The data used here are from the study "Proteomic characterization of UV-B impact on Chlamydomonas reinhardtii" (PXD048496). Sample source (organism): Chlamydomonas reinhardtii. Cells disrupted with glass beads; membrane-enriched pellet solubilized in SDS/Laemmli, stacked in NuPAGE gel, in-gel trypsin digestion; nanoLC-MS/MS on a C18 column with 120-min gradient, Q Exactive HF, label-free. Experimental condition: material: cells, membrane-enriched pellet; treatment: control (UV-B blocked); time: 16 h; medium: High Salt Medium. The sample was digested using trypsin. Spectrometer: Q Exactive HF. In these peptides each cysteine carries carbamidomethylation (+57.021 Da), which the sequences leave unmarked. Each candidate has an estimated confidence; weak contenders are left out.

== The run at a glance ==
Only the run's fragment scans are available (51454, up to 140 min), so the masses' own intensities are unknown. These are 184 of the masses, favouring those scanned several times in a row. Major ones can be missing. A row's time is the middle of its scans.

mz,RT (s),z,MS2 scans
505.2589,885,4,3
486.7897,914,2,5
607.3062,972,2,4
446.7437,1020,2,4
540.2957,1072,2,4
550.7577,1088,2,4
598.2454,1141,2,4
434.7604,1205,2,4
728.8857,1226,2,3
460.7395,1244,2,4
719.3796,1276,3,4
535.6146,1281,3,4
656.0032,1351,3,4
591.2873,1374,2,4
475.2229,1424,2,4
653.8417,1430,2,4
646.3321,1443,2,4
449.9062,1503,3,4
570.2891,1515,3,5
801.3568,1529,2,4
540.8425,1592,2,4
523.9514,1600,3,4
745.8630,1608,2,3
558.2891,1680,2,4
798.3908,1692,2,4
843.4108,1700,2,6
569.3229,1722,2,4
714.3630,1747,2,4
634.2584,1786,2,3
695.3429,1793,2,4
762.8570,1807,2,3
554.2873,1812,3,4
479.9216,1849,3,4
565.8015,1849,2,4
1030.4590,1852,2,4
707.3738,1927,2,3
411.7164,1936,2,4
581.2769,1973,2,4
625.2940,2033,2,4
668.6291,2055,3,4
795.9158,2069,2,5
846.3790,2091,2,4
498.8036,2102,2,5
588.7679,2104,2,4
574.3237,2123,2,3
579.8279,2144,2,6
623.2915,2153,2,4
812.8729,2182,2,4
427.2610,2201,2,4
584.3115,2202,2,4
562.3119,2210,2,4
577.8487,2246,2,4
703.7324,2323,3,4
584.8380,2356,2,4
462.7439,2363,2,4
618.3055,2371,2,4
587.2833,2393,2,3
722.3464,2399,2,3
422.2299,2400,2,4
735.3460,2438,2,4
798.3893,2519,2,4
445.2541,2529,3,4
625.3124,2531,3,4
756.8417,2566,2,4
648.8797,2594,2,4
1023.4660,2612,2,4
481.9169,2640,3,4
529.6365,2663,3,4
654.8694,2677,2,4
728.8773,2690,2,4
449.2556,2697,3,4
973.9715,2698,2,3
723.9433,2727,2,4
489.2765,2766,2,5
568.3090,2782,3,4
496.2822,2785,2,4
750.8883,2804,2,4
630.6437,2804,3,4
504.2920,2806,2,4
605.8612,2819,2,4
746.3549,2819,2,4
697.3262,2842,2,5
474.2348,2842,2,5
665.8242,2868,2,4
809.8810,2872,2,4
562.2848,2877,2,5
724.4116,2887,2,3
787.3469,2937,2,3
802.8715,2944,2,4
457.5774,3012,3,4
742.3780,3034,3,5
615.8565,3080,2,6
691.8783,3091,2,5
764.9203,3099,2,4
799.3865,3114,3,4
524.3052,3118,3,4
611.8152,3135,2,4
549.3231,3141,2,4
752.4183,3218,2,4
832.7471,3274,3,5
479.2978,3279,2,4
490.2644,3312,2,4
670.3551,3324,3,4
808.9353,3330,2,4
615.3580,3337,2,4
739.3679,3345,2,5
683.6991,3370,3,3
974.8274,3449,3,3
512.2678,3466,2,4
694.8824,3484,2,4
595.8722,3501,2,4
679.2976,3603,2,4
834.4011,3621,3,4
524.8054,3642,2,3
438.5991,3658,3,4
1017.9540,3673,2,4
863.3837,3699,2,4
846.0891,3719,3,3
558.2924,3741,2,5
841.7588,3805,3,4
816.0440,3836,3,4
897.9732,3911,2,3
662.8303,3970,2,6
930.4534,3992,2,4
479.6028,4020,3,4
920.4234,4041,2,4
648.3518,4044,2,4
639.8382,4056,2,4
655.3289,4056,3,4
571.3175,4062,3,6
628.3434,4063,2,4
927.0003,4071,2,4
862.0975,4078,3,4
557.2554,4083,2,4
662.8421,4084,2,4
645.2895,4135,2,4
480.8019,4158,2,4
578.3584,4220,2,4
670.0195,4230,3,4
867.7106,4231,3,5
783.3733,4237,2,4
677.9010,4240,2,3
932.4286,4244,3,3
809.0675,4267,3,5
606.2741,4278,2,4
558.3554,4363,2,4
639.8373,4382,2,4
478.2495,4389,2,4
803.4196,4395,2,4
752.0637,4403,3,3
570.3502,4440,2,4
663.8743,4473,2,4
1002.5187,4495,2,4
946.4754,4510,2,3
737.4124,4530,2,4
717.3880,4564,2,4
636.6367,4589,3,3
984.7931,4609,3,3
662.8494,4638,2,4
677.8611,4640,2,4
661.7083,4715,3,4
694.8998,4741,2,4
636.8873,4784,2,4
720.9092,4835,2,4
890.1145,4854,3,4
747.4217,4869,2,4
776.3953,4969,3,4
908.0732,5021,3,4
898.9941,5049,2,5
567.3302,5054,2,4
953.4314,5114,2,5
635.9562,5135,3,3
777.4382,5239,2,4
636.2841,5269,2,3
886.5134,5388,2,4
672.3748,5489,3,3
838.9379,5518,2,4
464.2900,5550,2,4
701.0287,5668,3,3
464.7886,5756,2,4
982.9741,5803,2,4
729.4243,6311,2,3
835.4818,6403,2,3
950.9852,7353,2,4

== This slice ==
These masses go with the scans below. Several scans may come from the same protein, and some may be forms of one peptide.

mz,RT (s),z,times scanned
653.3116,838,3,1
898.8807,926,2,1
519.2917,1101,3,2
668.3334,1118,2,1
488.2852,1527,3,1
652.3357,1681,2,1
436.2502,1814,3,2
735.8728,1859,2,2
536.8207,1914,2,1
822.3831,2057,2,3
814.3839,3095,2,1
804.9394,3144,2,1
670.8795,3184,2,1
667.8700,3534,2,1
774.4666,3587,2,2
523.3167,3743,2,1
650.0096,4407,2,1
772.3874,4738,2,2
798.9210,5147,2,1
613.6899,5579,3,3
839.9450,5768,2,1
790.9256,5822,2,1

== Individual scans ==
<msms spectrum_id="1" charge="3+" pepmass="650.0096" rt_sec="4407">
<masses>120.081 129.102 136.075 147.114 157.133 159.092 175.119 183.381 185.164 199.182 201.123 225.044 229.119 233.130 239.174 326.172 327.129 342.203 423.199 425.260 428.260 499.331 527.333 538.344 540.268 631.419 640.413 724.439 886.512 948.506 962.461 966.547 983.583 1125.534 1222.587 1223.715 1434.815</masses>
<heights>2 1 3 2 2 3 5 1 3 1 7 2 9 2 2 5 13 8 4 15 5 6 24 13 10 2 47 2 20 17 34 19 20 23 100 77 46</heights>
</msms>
What each peak is: 175.119: y1, 425.260: y3, 1125.534: y9, 1222.587: y10, 229.119: b2, 342.203: b3, 201.123: a2, 120.081: imm F, 136.075: imm Y
Suggested sequence: DILVIATPYSTSFDHLR (confidence 0.90)

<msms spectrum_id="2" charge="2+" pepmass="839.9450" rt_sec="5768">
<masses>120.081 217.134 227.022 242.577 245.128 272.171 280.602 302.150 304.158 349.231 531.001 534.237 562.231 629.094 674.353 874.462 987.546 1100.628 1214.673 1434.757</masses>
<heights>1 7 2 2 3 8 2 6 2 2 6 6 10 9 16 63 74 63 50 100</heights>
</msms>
What each peak is: no ion series assigned
Suggested sequence: not identified

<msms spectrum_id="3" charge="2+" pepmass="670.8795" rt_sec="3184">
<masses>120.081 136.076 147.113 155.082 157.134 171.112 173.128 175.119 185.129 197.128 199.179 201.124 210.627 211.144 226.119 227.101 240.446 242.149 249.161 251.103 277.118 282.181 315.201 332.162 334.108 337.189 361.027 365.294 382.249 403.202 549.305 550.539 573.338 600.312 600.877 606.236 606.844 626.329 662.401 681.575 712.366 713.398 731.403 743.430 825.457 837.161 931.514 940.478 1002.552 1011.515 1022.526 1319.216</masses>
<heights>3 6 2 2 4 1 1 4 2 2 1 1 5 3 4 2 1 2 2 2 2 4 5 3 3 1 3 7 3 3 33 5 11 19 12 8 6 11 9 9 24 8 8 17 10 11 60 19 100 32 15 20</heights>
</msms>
What each peak is: 175.119: y1, 573.338: y5, 743.430: y7, 931.514: y9, 1002.552: y10, 606.844: y12 2+, 226.119: b3, 825.457: b10, 282.181: internal-API
Suggested sequence: GAPIASTGLGLLDR (confidence 0.99)
Apparently also in the isolation window: AIM(+15.99)ADLYPSFAK [z=2] - 147.113: y1, 185.129: b2, 332.162: b3, 403.202: b4, 549.305: y5, 712.366: y6, 940.478: y8, 1011.515: y9

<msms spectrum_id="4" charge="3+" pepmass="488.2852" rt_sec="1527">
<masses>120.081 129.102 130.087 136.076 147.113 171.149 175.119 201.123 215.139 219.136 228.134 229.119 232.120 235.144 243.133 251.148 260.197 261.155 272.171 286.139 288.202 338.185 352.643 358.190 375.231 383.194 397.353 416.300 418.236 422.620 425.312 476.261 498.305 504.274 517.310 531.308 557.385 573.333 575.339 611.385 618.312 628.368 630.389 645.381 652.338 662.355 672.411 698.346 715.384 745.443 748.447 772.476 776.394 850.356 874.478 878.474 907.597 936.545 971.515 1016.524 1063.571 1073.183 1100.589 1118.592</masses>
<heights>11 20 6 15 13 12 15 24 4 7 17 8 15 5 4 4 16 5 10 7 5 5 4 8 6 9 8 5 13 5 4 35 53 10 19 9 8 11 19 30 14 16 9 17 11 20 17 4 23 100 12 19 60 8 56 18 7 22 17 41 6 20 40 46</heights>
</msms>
What each peak is: 147.113: y1, 531.308: y5, 628.368: y6, 715.384: y7, 498.305: b4, 611.385: b5, 748.447: b6, 418.236: b7 2+, 1118.592: b10, 129.102: y1-H2O, 130.087: y1-NH3, 1100.589: b10-H2O, 286.139: internal-ADV, 383.194: internal-PADV
Suggested sequence: RLIDLHSPADVVK (confidence 0.99)

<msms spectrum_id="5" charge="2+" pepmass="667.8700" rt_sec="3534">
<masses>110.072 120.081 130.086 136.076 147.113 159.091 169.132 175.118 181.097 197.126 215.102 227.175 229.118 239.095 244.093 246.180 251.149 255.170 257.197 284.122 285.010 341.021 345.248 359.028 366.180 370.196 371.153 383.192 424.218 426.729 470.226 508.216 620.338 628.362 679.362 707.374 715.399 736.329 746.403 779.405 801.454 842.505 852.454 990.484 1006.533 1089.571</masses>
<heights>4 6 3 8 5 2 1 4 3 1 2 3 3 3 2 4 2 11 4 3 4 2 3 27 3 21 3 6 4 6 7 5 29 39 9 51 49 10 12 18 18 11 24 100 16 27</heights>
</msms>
Compared with scan 4, the neutral mass is about 128.11 Da lighter. Recurring here: that scan's y1, y6 and y7. Shifted by that mass: that scan's b4 to 370.196 (b3 here), b6 to 620.338 (b5 here), b10 to 990.484 (b9 here).
What each peak is: 147.113: y1, 246.180: y2, 345.248: y3, 628.362: y6, 715.399: y7, 852.454: y8, 426.729: y8 2+, 255.170: b2, 370.196: b3, 620.338: b5, 707.374: b6, 990.484: b9, 130.086: y1-NH3, 227.175: a2, 215.102: internal-DV, 229.118: internal-ID, 251.149: internal-LH, 284.122: internal-PAD, 371.153: internal-SPAD, 383.192: internal-PADV, 110.072: imm H
Suggested sequence: (+27.99)-LIDLHSPADVVK (confidence 0.90)

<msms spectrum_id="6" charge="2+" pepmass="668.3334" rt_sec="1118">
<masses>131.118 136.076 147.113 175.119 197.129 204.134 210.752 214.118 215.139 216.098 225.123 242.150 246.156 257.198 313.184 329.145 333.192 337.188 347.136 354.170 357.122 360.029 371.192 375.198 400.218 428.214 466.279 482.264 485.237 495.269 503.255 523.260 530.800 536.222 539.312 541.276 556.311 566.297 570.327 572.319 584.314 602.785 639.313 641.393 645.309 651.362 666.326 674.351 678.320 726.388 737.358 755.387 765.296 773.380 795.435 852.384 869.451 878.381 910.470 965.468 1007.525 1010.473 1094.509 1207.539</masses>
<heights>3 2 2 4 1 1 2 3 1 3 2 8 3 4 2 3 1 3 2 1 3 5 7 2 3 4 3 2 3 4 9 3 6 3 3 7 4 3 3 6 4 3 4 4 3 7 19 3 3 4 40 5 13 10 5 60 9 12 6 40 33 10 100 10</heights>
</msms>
What each peak is: 175.119: y1, 246.156: y2, 375.198: y3, 503.255: y5, 666.326: y6, 737.358: y7, 852.384: y8, 965.468: y9, 1094.509: y10, 242.150: b2, 371.192: b3, 602.785: y11-H2O 2+, 225.123: b2-NH3, 354.170: b3-NH3, 329.145: internal-GAEA, 136.076: imm Y
Suggested sequence: LQEIDAYGAEAR (confidence 0.99)

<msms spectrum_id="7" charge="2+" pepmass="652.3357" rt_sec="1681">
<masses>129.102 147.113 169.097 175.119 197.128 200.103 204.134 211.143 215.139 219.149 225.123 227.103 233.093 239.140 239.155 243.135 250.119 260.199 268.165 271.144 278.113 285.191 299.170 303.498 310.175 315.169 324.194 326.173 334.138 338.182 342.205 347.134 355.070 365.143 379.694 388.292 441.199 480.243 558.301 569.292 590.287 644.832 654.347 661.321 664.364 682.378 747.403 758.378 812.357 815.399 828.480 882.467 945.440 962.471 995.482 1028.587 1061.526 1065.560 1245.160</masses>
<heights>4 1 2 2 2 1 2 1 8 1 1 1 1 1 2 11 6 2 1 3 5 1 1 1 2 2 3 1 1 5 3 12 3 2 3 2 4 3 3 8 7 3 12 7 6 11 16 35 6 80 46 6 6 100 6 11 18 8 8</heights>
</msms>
What each peak is: 175.119: y1, 590.287: y6, 661.321: y7, 758.378: y8, 379.694: y8 2+, 815.399: y9, 962.471: y10, 1061.526: y11, 243.135: b2, 342.205: b3, 945.440: y10-NH3, 225.123: b2-H2O, 324.194: b3-H2O, 215.139: a2, 169.097: internal-PA
Suggested sequence: ELVFGPASSSGPR (confidence 0.99)

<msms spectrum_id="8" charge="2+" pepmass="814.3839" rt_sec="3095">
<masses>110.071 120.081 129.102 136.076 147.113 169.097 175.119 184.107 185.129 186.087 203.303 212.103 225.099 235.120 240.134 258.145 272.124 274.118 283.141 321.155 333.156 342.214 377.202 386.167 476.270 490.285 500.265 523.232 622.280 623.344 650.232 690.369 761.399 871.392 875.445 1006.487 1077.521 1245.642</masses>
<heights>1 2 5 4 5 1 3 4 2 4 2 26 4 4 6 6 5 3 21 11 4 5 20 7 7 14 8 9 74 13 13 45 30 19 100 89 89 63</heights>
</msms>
What each peak is: 147.113: y1, 377.202: y3, 490.285: y4, 690.369: y6, 761.399: y7, 875.445: y8, 1006.487: y9, 1077.521: y10, 622.280: b6, 129.102: y1-H2O, 258.145: y2-H2O, 184.107: internal-PN-CO, 186.087: internal-NA, 212.103: internal-PN, 272.124: internal-AAE, 283.141: internal-PNA, 386.167: internal-NAAE
Suggested sequence: (-17.03)-QDLPNAMNAAEITEK (confidence 0.98)

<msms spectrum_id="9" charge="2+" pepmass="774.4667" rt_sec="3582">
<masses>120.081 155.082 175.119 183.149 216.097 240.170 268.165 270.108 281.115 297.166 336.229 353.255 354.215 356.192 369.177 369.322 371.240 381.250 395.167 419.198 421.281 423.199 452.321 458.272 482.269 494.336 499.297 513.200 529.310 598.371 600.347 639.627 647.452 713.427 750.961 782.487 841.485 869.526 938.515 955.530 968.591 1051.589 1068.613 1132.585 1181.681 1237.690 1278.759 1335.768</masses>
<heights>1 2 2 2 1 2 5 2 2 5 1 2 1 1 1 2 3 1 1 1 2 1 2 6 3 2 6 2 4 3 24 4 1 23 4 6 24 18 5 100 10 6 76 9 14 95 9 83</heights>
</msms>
What each peak is: 175.119: y1, 371.240: y3, 458.272: y4, 529.310: y5, 600.347: y6, 713.427: y7, 841.485: y8, 955.530: y9, 1068.613: y10, 1181.681: y11, 1278.759: y12, 1335.768: y13, 354.215: y3-NH3, 938.515: y9-NH3, 1051.589: y10-NH3, 155.082: internal-GP, 268.165: internal-LGP, 356.192: internal-INQ, 381.250: internal-LGPI
Suggested sequence: VLGPIINQIAASPVR (confidence 0.99)

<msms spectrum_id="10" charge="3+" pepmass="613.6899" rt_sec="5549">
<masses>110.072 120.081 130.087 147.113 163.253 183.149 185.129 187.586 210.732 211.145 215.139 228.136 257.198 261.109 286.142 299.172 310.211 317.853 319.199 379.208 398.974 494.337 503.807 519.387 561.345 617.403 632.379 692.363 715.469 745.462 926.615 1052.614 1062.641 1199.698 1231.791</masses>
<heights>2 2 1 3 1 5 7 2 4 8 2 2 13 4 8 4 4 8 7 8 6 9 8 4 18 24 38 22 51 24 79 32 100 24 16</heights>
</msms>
What each peak is: 147.113: y1, 561.345: y5, 632.379: y6, 745.462: y7, 1062.641: y10, 1199.698: y11, 286.142: b3, 130.087: y1-NH3, 379.208: internal-GLAH, 110.072: imm H, 120.081: imm F
Suggested sequence: GVEIGLAHGFLLAGPFIK (confidence 0.90)

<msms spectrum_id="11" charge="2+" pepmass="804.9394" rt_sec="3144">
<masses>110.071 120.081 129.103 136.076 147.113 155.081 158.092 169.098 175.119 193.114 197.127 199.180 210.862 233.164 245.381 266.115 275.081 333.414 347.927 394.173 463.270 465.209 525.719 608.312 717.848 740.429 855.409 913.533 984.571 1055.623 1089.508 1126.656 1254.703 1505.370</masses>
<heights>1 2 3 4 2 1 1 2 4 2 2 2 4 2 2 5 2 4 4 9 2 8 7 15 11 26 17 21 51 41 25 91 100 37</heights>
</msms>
What each peak is: 175.119: y1, 913.533: y8, 984.571: y9, 1055.623: y10, 1126.656: y11, 1254.703: y13, 740.429: y16 2+, 158.092: y1-NH3, 266.115: b3-H2O, 394.173: b5-H2O, 465.209: b6-H2O, 155.081: internal-GP, 169.098: internal-PA
Suggested sequence: EGPAGAAAAEQVVLLGR (confidence 0.90)

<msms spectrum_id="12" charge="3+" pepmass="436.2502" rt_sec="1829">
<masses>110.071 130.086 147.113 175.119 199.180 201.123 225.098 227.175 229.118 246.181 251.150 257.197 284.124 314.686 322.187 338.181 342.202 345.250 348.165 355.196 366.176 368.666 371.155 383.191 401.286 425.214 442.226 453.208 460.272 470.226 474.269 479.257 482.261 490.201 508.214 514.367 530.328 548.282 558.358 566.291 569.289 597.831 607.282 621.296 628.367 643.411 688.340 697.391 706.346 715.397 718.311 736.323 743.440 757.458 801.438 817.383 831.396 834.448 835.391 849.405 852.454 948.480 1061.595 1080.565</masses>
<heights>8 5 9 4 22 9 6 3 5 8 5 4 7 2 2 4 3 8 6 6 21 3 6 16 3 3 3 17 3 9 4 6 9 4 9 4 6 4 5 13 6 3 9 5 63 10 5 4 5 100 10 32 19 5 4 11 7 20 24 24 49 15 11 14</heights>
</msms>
Relative to scan 5, the neutral mass is about 28.00 Da lighter. The peaks in common include that scan's y1, y2, y3, y6, y7 and y8. Shifted by that mass: that scan's b2 to 227.175, b3 to 342.202.
What each peak is: 147.113: y1, 246.181: y2, 345.250: y3, 460.272: y4, 628.367: y6, 314.686: y6 2+, 715.397: y7, 852.454: y8, 1080.565: y10, 227.175: b2, 342.202: b3, 130.086: y1-NH3, 697.391: y7-H2O, 834.448: y8-H2O, 474.269: y9-H2O 2+, 199.180: a2, 201.123: internal-ID-CO, 225.098: internal-HS, 229.118: internal-ID, 251.150: internal-LH, 284.124: internal-PAD, 338.181: internal-LHS, 366.176: internal-DLH, 371.155: internal-SPAD, 383.191: internal-PADV, 453.208: internal-DLHS, 479.257: internal-IDLH, 482.261: internal-PADVV, 110.071: imm H
Suggested sequence: LIDLHSPADVVK (confidence 0.99)

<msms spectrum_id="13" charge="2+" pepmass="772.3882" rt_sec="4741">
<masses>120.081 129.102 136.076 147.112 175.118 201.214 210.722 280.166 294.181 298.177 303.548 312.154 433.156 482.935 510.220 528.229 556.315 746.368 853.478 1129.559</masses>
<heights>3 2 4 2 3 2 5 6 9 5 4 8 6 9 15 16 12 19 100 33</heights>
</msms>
What each peak is: 147.112: y1, 294.181: y2, 556.315: y4, 853.478: y7, 312.154: b3, 528.229: b5, 129.102: y1-H2O, 510.220: b5-H2O, 280.166: internal-PTV-H2O, 298.177: internal-PTV, 120.081: imm F, 136.076: imm Y
Suggested sequence: (-17.03)-QSLDTYPTVYVFK (confidence 0.99)

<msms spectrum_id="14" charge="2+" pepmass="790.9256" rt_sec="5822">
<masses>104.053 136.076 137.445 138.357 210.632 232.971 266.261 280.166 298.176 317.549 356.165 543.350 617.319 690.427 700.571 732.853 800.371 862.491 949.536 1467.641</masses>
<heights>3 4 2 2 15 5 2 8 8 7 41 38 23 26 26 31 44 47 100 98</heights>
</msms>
What each peak is: 543.350: y5, 690.427: y6, 949.536: y9, 356.165: b3, 280.166: internal-PVT-H2O, 298.176: internal-PVT, 104.053: imm M, 136.076: imm Y
Suggested sequence: (-17.03)-QIMLYSATFPVTVK (confidence 0.90)

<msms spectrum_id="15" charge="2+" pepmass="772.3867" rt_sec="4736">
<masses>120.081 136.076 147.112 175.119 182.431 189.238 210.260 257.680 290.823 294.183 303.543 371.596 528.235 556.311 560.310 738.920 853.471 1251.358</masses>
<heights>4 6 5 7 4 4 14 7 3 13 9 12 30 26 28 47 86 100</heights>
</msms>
Same precursor as scan 13 and at about the same time. Recurring here: scan 13's b5, y1, y2, y4 and y7.
What each peak is: 147.112: y1, 294.183: y2, 556.311: y4, 853.471: y7, 528.235: b5, 120.081: imm F, 136.076: imm Y
Suggested sequence: (-17.03)-QSLDTYPTVYVFK (confidence 0.90)

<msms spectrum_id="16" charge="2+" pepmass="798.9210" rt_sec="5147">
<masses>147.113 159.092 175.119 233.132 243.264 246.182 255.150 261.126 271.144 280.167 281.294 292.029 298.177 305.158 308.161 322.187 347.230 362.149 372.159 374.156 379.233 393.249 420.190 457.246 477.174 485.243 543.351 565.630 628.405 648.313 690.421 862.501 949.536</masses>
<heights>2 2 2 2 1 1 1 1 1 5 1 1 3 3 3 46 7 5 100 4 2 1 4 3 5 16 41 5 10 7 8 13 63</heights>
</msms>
Compared with scan 14, this peptide measures about 15.99 Da heavier. The peaks in common include that scan's y5, y6 and y9. Moved by the same mass: scan 14's b3 to 372.159.
What each peak is: 147.113: y1, 246.182: y2, 347.230: y3, 543.351: y5, 690.421: y6, 862.501: y8, 949.536: y9, 372.159: b3, 485.243: b4, 648.313: b5, 308.161: b3-CH4SO, 457.246: a4, 233.132: internal-IM(+15.99)-CO, 261.126: internal-IM(+15.99), 280.167: internal-PVT-H2O, 298.177: internal-PVT
Suggested sequence: (-17.03)-QIM(+15.99)LYSATFPVTVK (confidence 0.99)

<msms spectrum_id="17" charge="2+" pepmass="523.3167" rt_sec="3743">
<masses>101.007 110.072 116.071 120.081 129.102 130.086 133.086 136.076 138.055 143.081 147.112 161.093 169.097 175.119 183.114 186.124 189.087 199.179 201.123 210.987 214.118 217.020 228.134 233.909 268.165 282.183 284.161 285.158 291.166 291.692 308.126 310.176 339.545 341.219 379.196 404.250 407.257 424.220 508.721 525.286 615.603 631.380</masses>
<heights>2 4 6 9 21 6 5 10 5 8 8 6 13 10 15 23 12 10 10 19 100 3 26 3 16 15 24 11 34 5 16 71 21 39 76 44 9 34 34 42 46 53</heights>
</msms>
What each peak is: 147.112: y1, 291.166: y3, 404.250: y4, 631.380: y6, 189.087: b2, 129.102: y1-H2O, 130.086: y1-NH3, 186.124: y2-H2O, 284.161: b3-H2O, 161.093: a2, 341.219: internal-LLN
Suggested sequence: STLLNLISGK (confidence 0.99)

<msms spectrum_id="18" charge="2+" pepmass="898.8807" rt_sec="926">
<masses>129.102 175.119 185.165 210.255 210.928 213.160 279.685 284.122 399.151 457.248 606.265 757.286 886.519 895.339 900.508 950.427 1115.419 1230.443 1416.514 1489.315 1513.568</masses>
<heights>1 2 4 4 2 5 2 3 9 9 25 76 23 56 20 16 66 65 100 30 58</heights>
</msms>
What each peak is: 175.119: y1, 606.265: y5, 895.339: y7, 1115.419: y9, 1230.443: y10, 1416.514: y12, 1513.568: y13, 757.286: y13 2+, 213.160: b2, 185.165: a2, 284.122: internal-PGE, 399.151: internal-PGED
Suggested sequence: VLAPGEDGYCEPSCSR (confidence 0.99)

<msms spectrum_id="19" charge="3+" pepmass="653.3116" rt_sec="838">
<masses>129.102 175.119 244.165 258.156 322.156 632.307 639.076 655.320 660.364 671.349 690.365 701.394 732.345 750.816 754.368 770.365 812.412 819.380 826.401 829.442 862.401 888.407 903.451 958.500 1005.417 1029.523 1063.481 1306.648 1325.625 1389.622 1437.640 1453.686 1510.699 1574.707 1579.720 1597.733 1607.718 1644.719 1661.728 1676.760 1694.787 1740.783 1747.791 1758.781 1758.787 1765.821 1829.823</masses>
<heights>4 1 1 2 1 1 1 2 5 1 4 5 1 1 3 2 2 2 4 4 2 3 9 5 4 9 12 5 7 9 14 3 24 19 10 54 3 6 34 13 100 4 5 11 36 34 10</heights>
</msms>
What each peak is: 175.119: y1, 322.156: y2, 754.368: y5, 1389.622: y11, 1574.707: y13, 1661.728: y14, 1758.787: y15, 1829.823: y16, 258.156: y2-CH4SO, 690.365: y5-CH4SO, 1325.625: y11-CH4SO, 1453.686: y12-CH4SO, 1510.699: y13-CH4SO, 1597.733: y14-CH4SO, 1644.719: y14-NH3, 1694.787: y15-CH4SO, 1740.783: y15-H2O, 1765.821: y16-CH4SO
Suggested sequence: KAPSGQGTNTFDRFEM(+15.99)R (confidence 0.99)

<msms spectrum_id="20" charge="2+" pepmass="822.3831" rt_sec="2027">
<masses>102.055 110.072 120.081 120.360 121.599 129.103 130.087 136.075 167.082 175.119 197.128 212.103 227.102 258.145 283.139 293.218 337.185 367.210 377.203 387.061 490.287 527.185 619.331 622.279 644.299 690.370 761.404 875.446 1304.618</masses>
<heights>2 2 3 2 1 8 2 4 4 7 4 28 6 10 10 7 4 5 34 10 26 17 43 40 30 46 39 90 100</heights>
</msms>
Relative to scan 8, this peptide measures about 16.00 Da heavier. Recurring here: that scan's b6, y3, y4, y6, y7 and y8.
What each peak is: 377.203: y3, 490.287: y4, 619.331: y5, 690.370: y6, 761.404: y7, 875.446: y8, 1304.618: y12, 622.279: b6, 129.103: y1-H2O, 130.087: y1-NH3, 258.145: y2-H2O, 644.299: y12-NH3 2+, 212.103: internal-PN, 283.139: internal-PNA, 102.055: imm E
Suggested sequence: (-17.03)-QDLPNAM(+15.99)NAAEITEK (confidence 0.99)

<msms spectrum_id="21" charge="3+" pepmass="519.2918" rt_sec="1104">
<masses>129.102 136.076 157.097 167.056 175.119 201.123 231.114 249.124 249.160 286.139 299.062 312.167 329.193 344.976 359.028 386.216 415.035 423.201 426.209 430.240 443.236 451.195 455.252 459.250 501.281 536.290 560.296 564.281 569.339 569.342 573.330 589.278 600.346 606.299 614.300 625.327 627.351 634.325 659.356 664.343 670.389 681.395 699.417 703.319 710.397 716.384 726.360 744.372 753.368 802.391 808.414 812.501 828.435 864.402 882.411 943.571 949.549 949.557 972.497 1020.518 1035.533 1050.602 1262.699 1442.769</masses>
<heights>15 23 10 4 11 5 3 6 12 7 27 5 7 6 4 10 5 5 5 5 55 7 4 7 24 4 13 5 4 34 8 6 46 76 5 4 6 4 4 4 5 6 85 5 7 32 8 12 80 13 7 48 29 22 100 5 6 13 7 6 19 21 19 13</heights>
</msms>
What each peak is: 175.119: y1, 329.193: y3, 430.240: y4, 501.281: y5, 600.346: y6, 699.417: y7, 812.501: y8, 949.557: y9, 1050.602: y10, 1442.769: y13, 744.372: b6, 312.167: y3-NH3, 681.395: y7-H2O, 1262.699: y12-NH3, 726.360: b6-H2O, 249.160: a2, 136.076: imm Y
Suggested sequence: LYQTTHIVVATPGR (confidence 0.99)

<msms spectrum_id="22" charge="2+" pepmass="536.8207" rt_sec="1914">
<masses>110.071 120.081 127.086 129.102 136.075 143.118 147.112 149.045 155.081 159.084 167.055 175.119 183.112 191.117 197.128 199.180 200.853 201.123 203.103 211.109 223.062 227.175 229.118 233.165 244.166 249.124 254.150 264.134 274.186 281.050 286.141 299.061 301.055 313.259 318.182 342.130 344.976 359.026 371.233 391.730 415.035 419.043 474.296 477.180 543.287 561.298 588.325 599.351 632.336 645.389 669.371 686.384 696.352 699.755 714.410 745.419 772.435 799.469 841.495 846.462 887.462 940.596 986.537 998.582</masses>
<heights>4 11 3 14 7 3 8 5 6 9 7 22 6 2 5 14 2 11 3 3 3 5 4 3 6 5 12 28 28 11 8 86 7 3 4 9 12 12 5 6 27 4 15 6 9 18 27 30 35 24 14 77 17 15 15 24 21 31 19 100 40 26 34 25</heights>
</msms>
What each peak is: 175.119: y1, 274.186: y2, 561.298: y5, 632.336: y6, 745.419: y7, 846.462: y8, 227.175: b2, 543.287: y5-H2O, 199.180: a2, 286.141: internal-ADV
Suggested sequence: LITLATADVR (confidence 0.99)

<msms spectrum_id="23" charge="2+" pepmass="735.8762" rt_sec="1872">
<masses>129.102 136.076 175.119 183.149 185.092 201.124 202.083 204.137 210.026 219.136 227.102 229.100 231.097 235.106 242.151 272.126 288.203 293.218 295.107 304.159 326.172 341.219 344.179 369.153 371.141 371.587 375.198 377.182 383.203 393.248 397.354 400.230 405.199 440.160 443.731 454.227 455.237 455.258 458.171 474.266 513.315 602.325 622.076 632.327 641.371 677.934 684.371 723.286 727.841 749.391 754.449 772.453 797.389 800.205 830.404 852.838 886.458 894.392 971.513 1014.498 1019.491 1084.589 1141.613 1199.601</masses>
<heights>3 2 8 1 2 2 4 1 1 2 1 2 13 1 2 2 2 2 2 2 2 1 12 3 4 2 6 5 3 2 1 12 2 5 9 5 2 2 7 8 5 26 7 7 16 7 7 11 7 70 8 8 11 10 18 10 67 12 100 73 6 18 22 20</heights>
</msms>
What each peak is: 175.119: y1, 400.230: y3, 513.315: y4, 641.371: y6, 754.449: y7, 971.513: y9, 1084.589: y10, 1141.613: y11, 202.083: b3, 383.203: y3-NH3, 369.153: b6-H2O, 242.151: internal-IGA
Suggested sequence: SGGAGGLGCIGALPQR (confidence 0.99)

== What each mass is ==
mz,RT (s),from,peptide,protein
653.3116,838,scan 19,KAPSGQGTNTFDRFEM(+15.99)R,Small ribosomal subunit protein uS10 domain-containing protein (A0A2K3CTK0)
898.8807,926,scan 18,VLAPGEDGYCEPSCSR,Uncharacterized protein (A0A2K3DP18)
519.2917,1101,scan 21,LYQTTHIVVATPGR,RNA helicase (A8IT25)
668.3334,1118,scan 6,LQEIDAYGAEAR,ABC transporter domain-containing protein (A0A2K3D8H9)
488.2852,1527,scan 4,RLIDLHSPADVVK,Small ribosomal subunit protein uS10 domain-containing protein (A0A2K3CTK0)
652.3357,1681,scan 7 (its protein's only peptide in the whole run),ELVFGPASSSGPR,Uncharacterized protein (A0A2K3DX66) (rests on one peptide)
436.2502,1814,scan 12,LIDLHSPADVVK,Small ribosomal subunit protein uS10 domain-containing protein (A0A2K3CTK0)
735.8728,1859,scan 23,SGGAGGLGCIGALPQR,Uncharacterized protein (A0A2K3DP18)
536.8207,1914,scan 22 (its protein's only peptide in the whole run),LITLATADVR,Protease Do-like PDZ domain-containing protein (A8HNV3) (rests on one peptide)
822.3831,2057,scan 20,(-17.03)-QDLPNAM(+15.99)NAAEITEK,a variant or close relative of ARF1
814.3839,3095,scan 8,(-17.03)-QDLPNAMNAAEITEK,a variant or close relative of ARF1
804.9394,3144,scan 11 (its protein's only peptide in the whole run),EGPAGAAAAEQVVLLGR,Conserved oligomeric Golgi complex subunit 1 (A0A2K3CYI1) (rests on one peptide)
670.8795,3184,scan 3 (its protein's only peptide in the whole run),GAPIASTGLGLLDR,Uncharacterized protein (A0A2K3DAN2) (rests on one peptide)
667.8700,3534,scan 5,(+27.99)-LIDLHSPADVVK,Small ribosomal subunit protein uS10 domain-containing protein (A0A2K3CTK0)
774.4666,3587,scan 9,VLGPIINQIAASPVR,Uncharacterized protein (A0A2K3E4Q3)
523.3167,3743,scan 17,STLLNLISGK,ABC transporter domain-containing protein (A0A2K3D8H9)
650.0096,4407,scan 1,DILVIATPYSTSFDHLR,Uncharacterized protein (A0A2K3E4Q3)
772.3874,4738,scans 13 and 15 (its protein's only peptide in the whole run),(-17.03)-QSLDTYPTVYVFK,Ribosome assembly factor mrt4 (A0A2K3DMS1) (rests on one peptide)
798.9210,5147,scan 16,(-17.03)-QIM(+15.99)LYSATFPVTVK,RNA helicase (A8IT25)
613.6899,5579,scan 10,GVEIGLAHGFLLAGPFIK,"Photosystem I reaction center subunit XI, chloroplastic (A8IL32)"
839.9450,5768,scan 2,unassigned,-
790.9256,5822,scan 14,(-17.03)-QIMLYSATFPVTVK,RNA helicase (A8IT25)

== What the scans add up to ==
- Scans 1 and 9: 2 peptides of Uncharacterized protein (CHLRE_01g000900v5, A0A2K3E4Q3). These scans cover residues 141-157 and 235-249 of its 488 residues.
- Scans 4, 5, 12 and 19: 3 peptides of Small ribosomal subunit protein uS10 domain-containing protein (CHLRE_16g660150v5, A0A2K3CTK0). These scans cover residues 69-85 and 89-101 of its 121 residues.
- Scans 6 and 17: 2 peptides of ABC transporter domain-containing protein (CHLRE_11g478128v5, A0A2K3D8H9). These scans cover residues 345-356 and 582-591 of its 761 residues.
- Scans 14, 16 and 21: 2 peptides of RNA helicase (CHLRE_04g223850v5, A8IT25). These scans cover residues 146-159 and 206-219 of its 405 residues.
- Scans 18 and 23: 2 peptides of Uncharacterized protein (CHLRE_06g278175v5, A0A2K3DP18). These scans cover residues 146-161 and 418-433 of its 481 residues.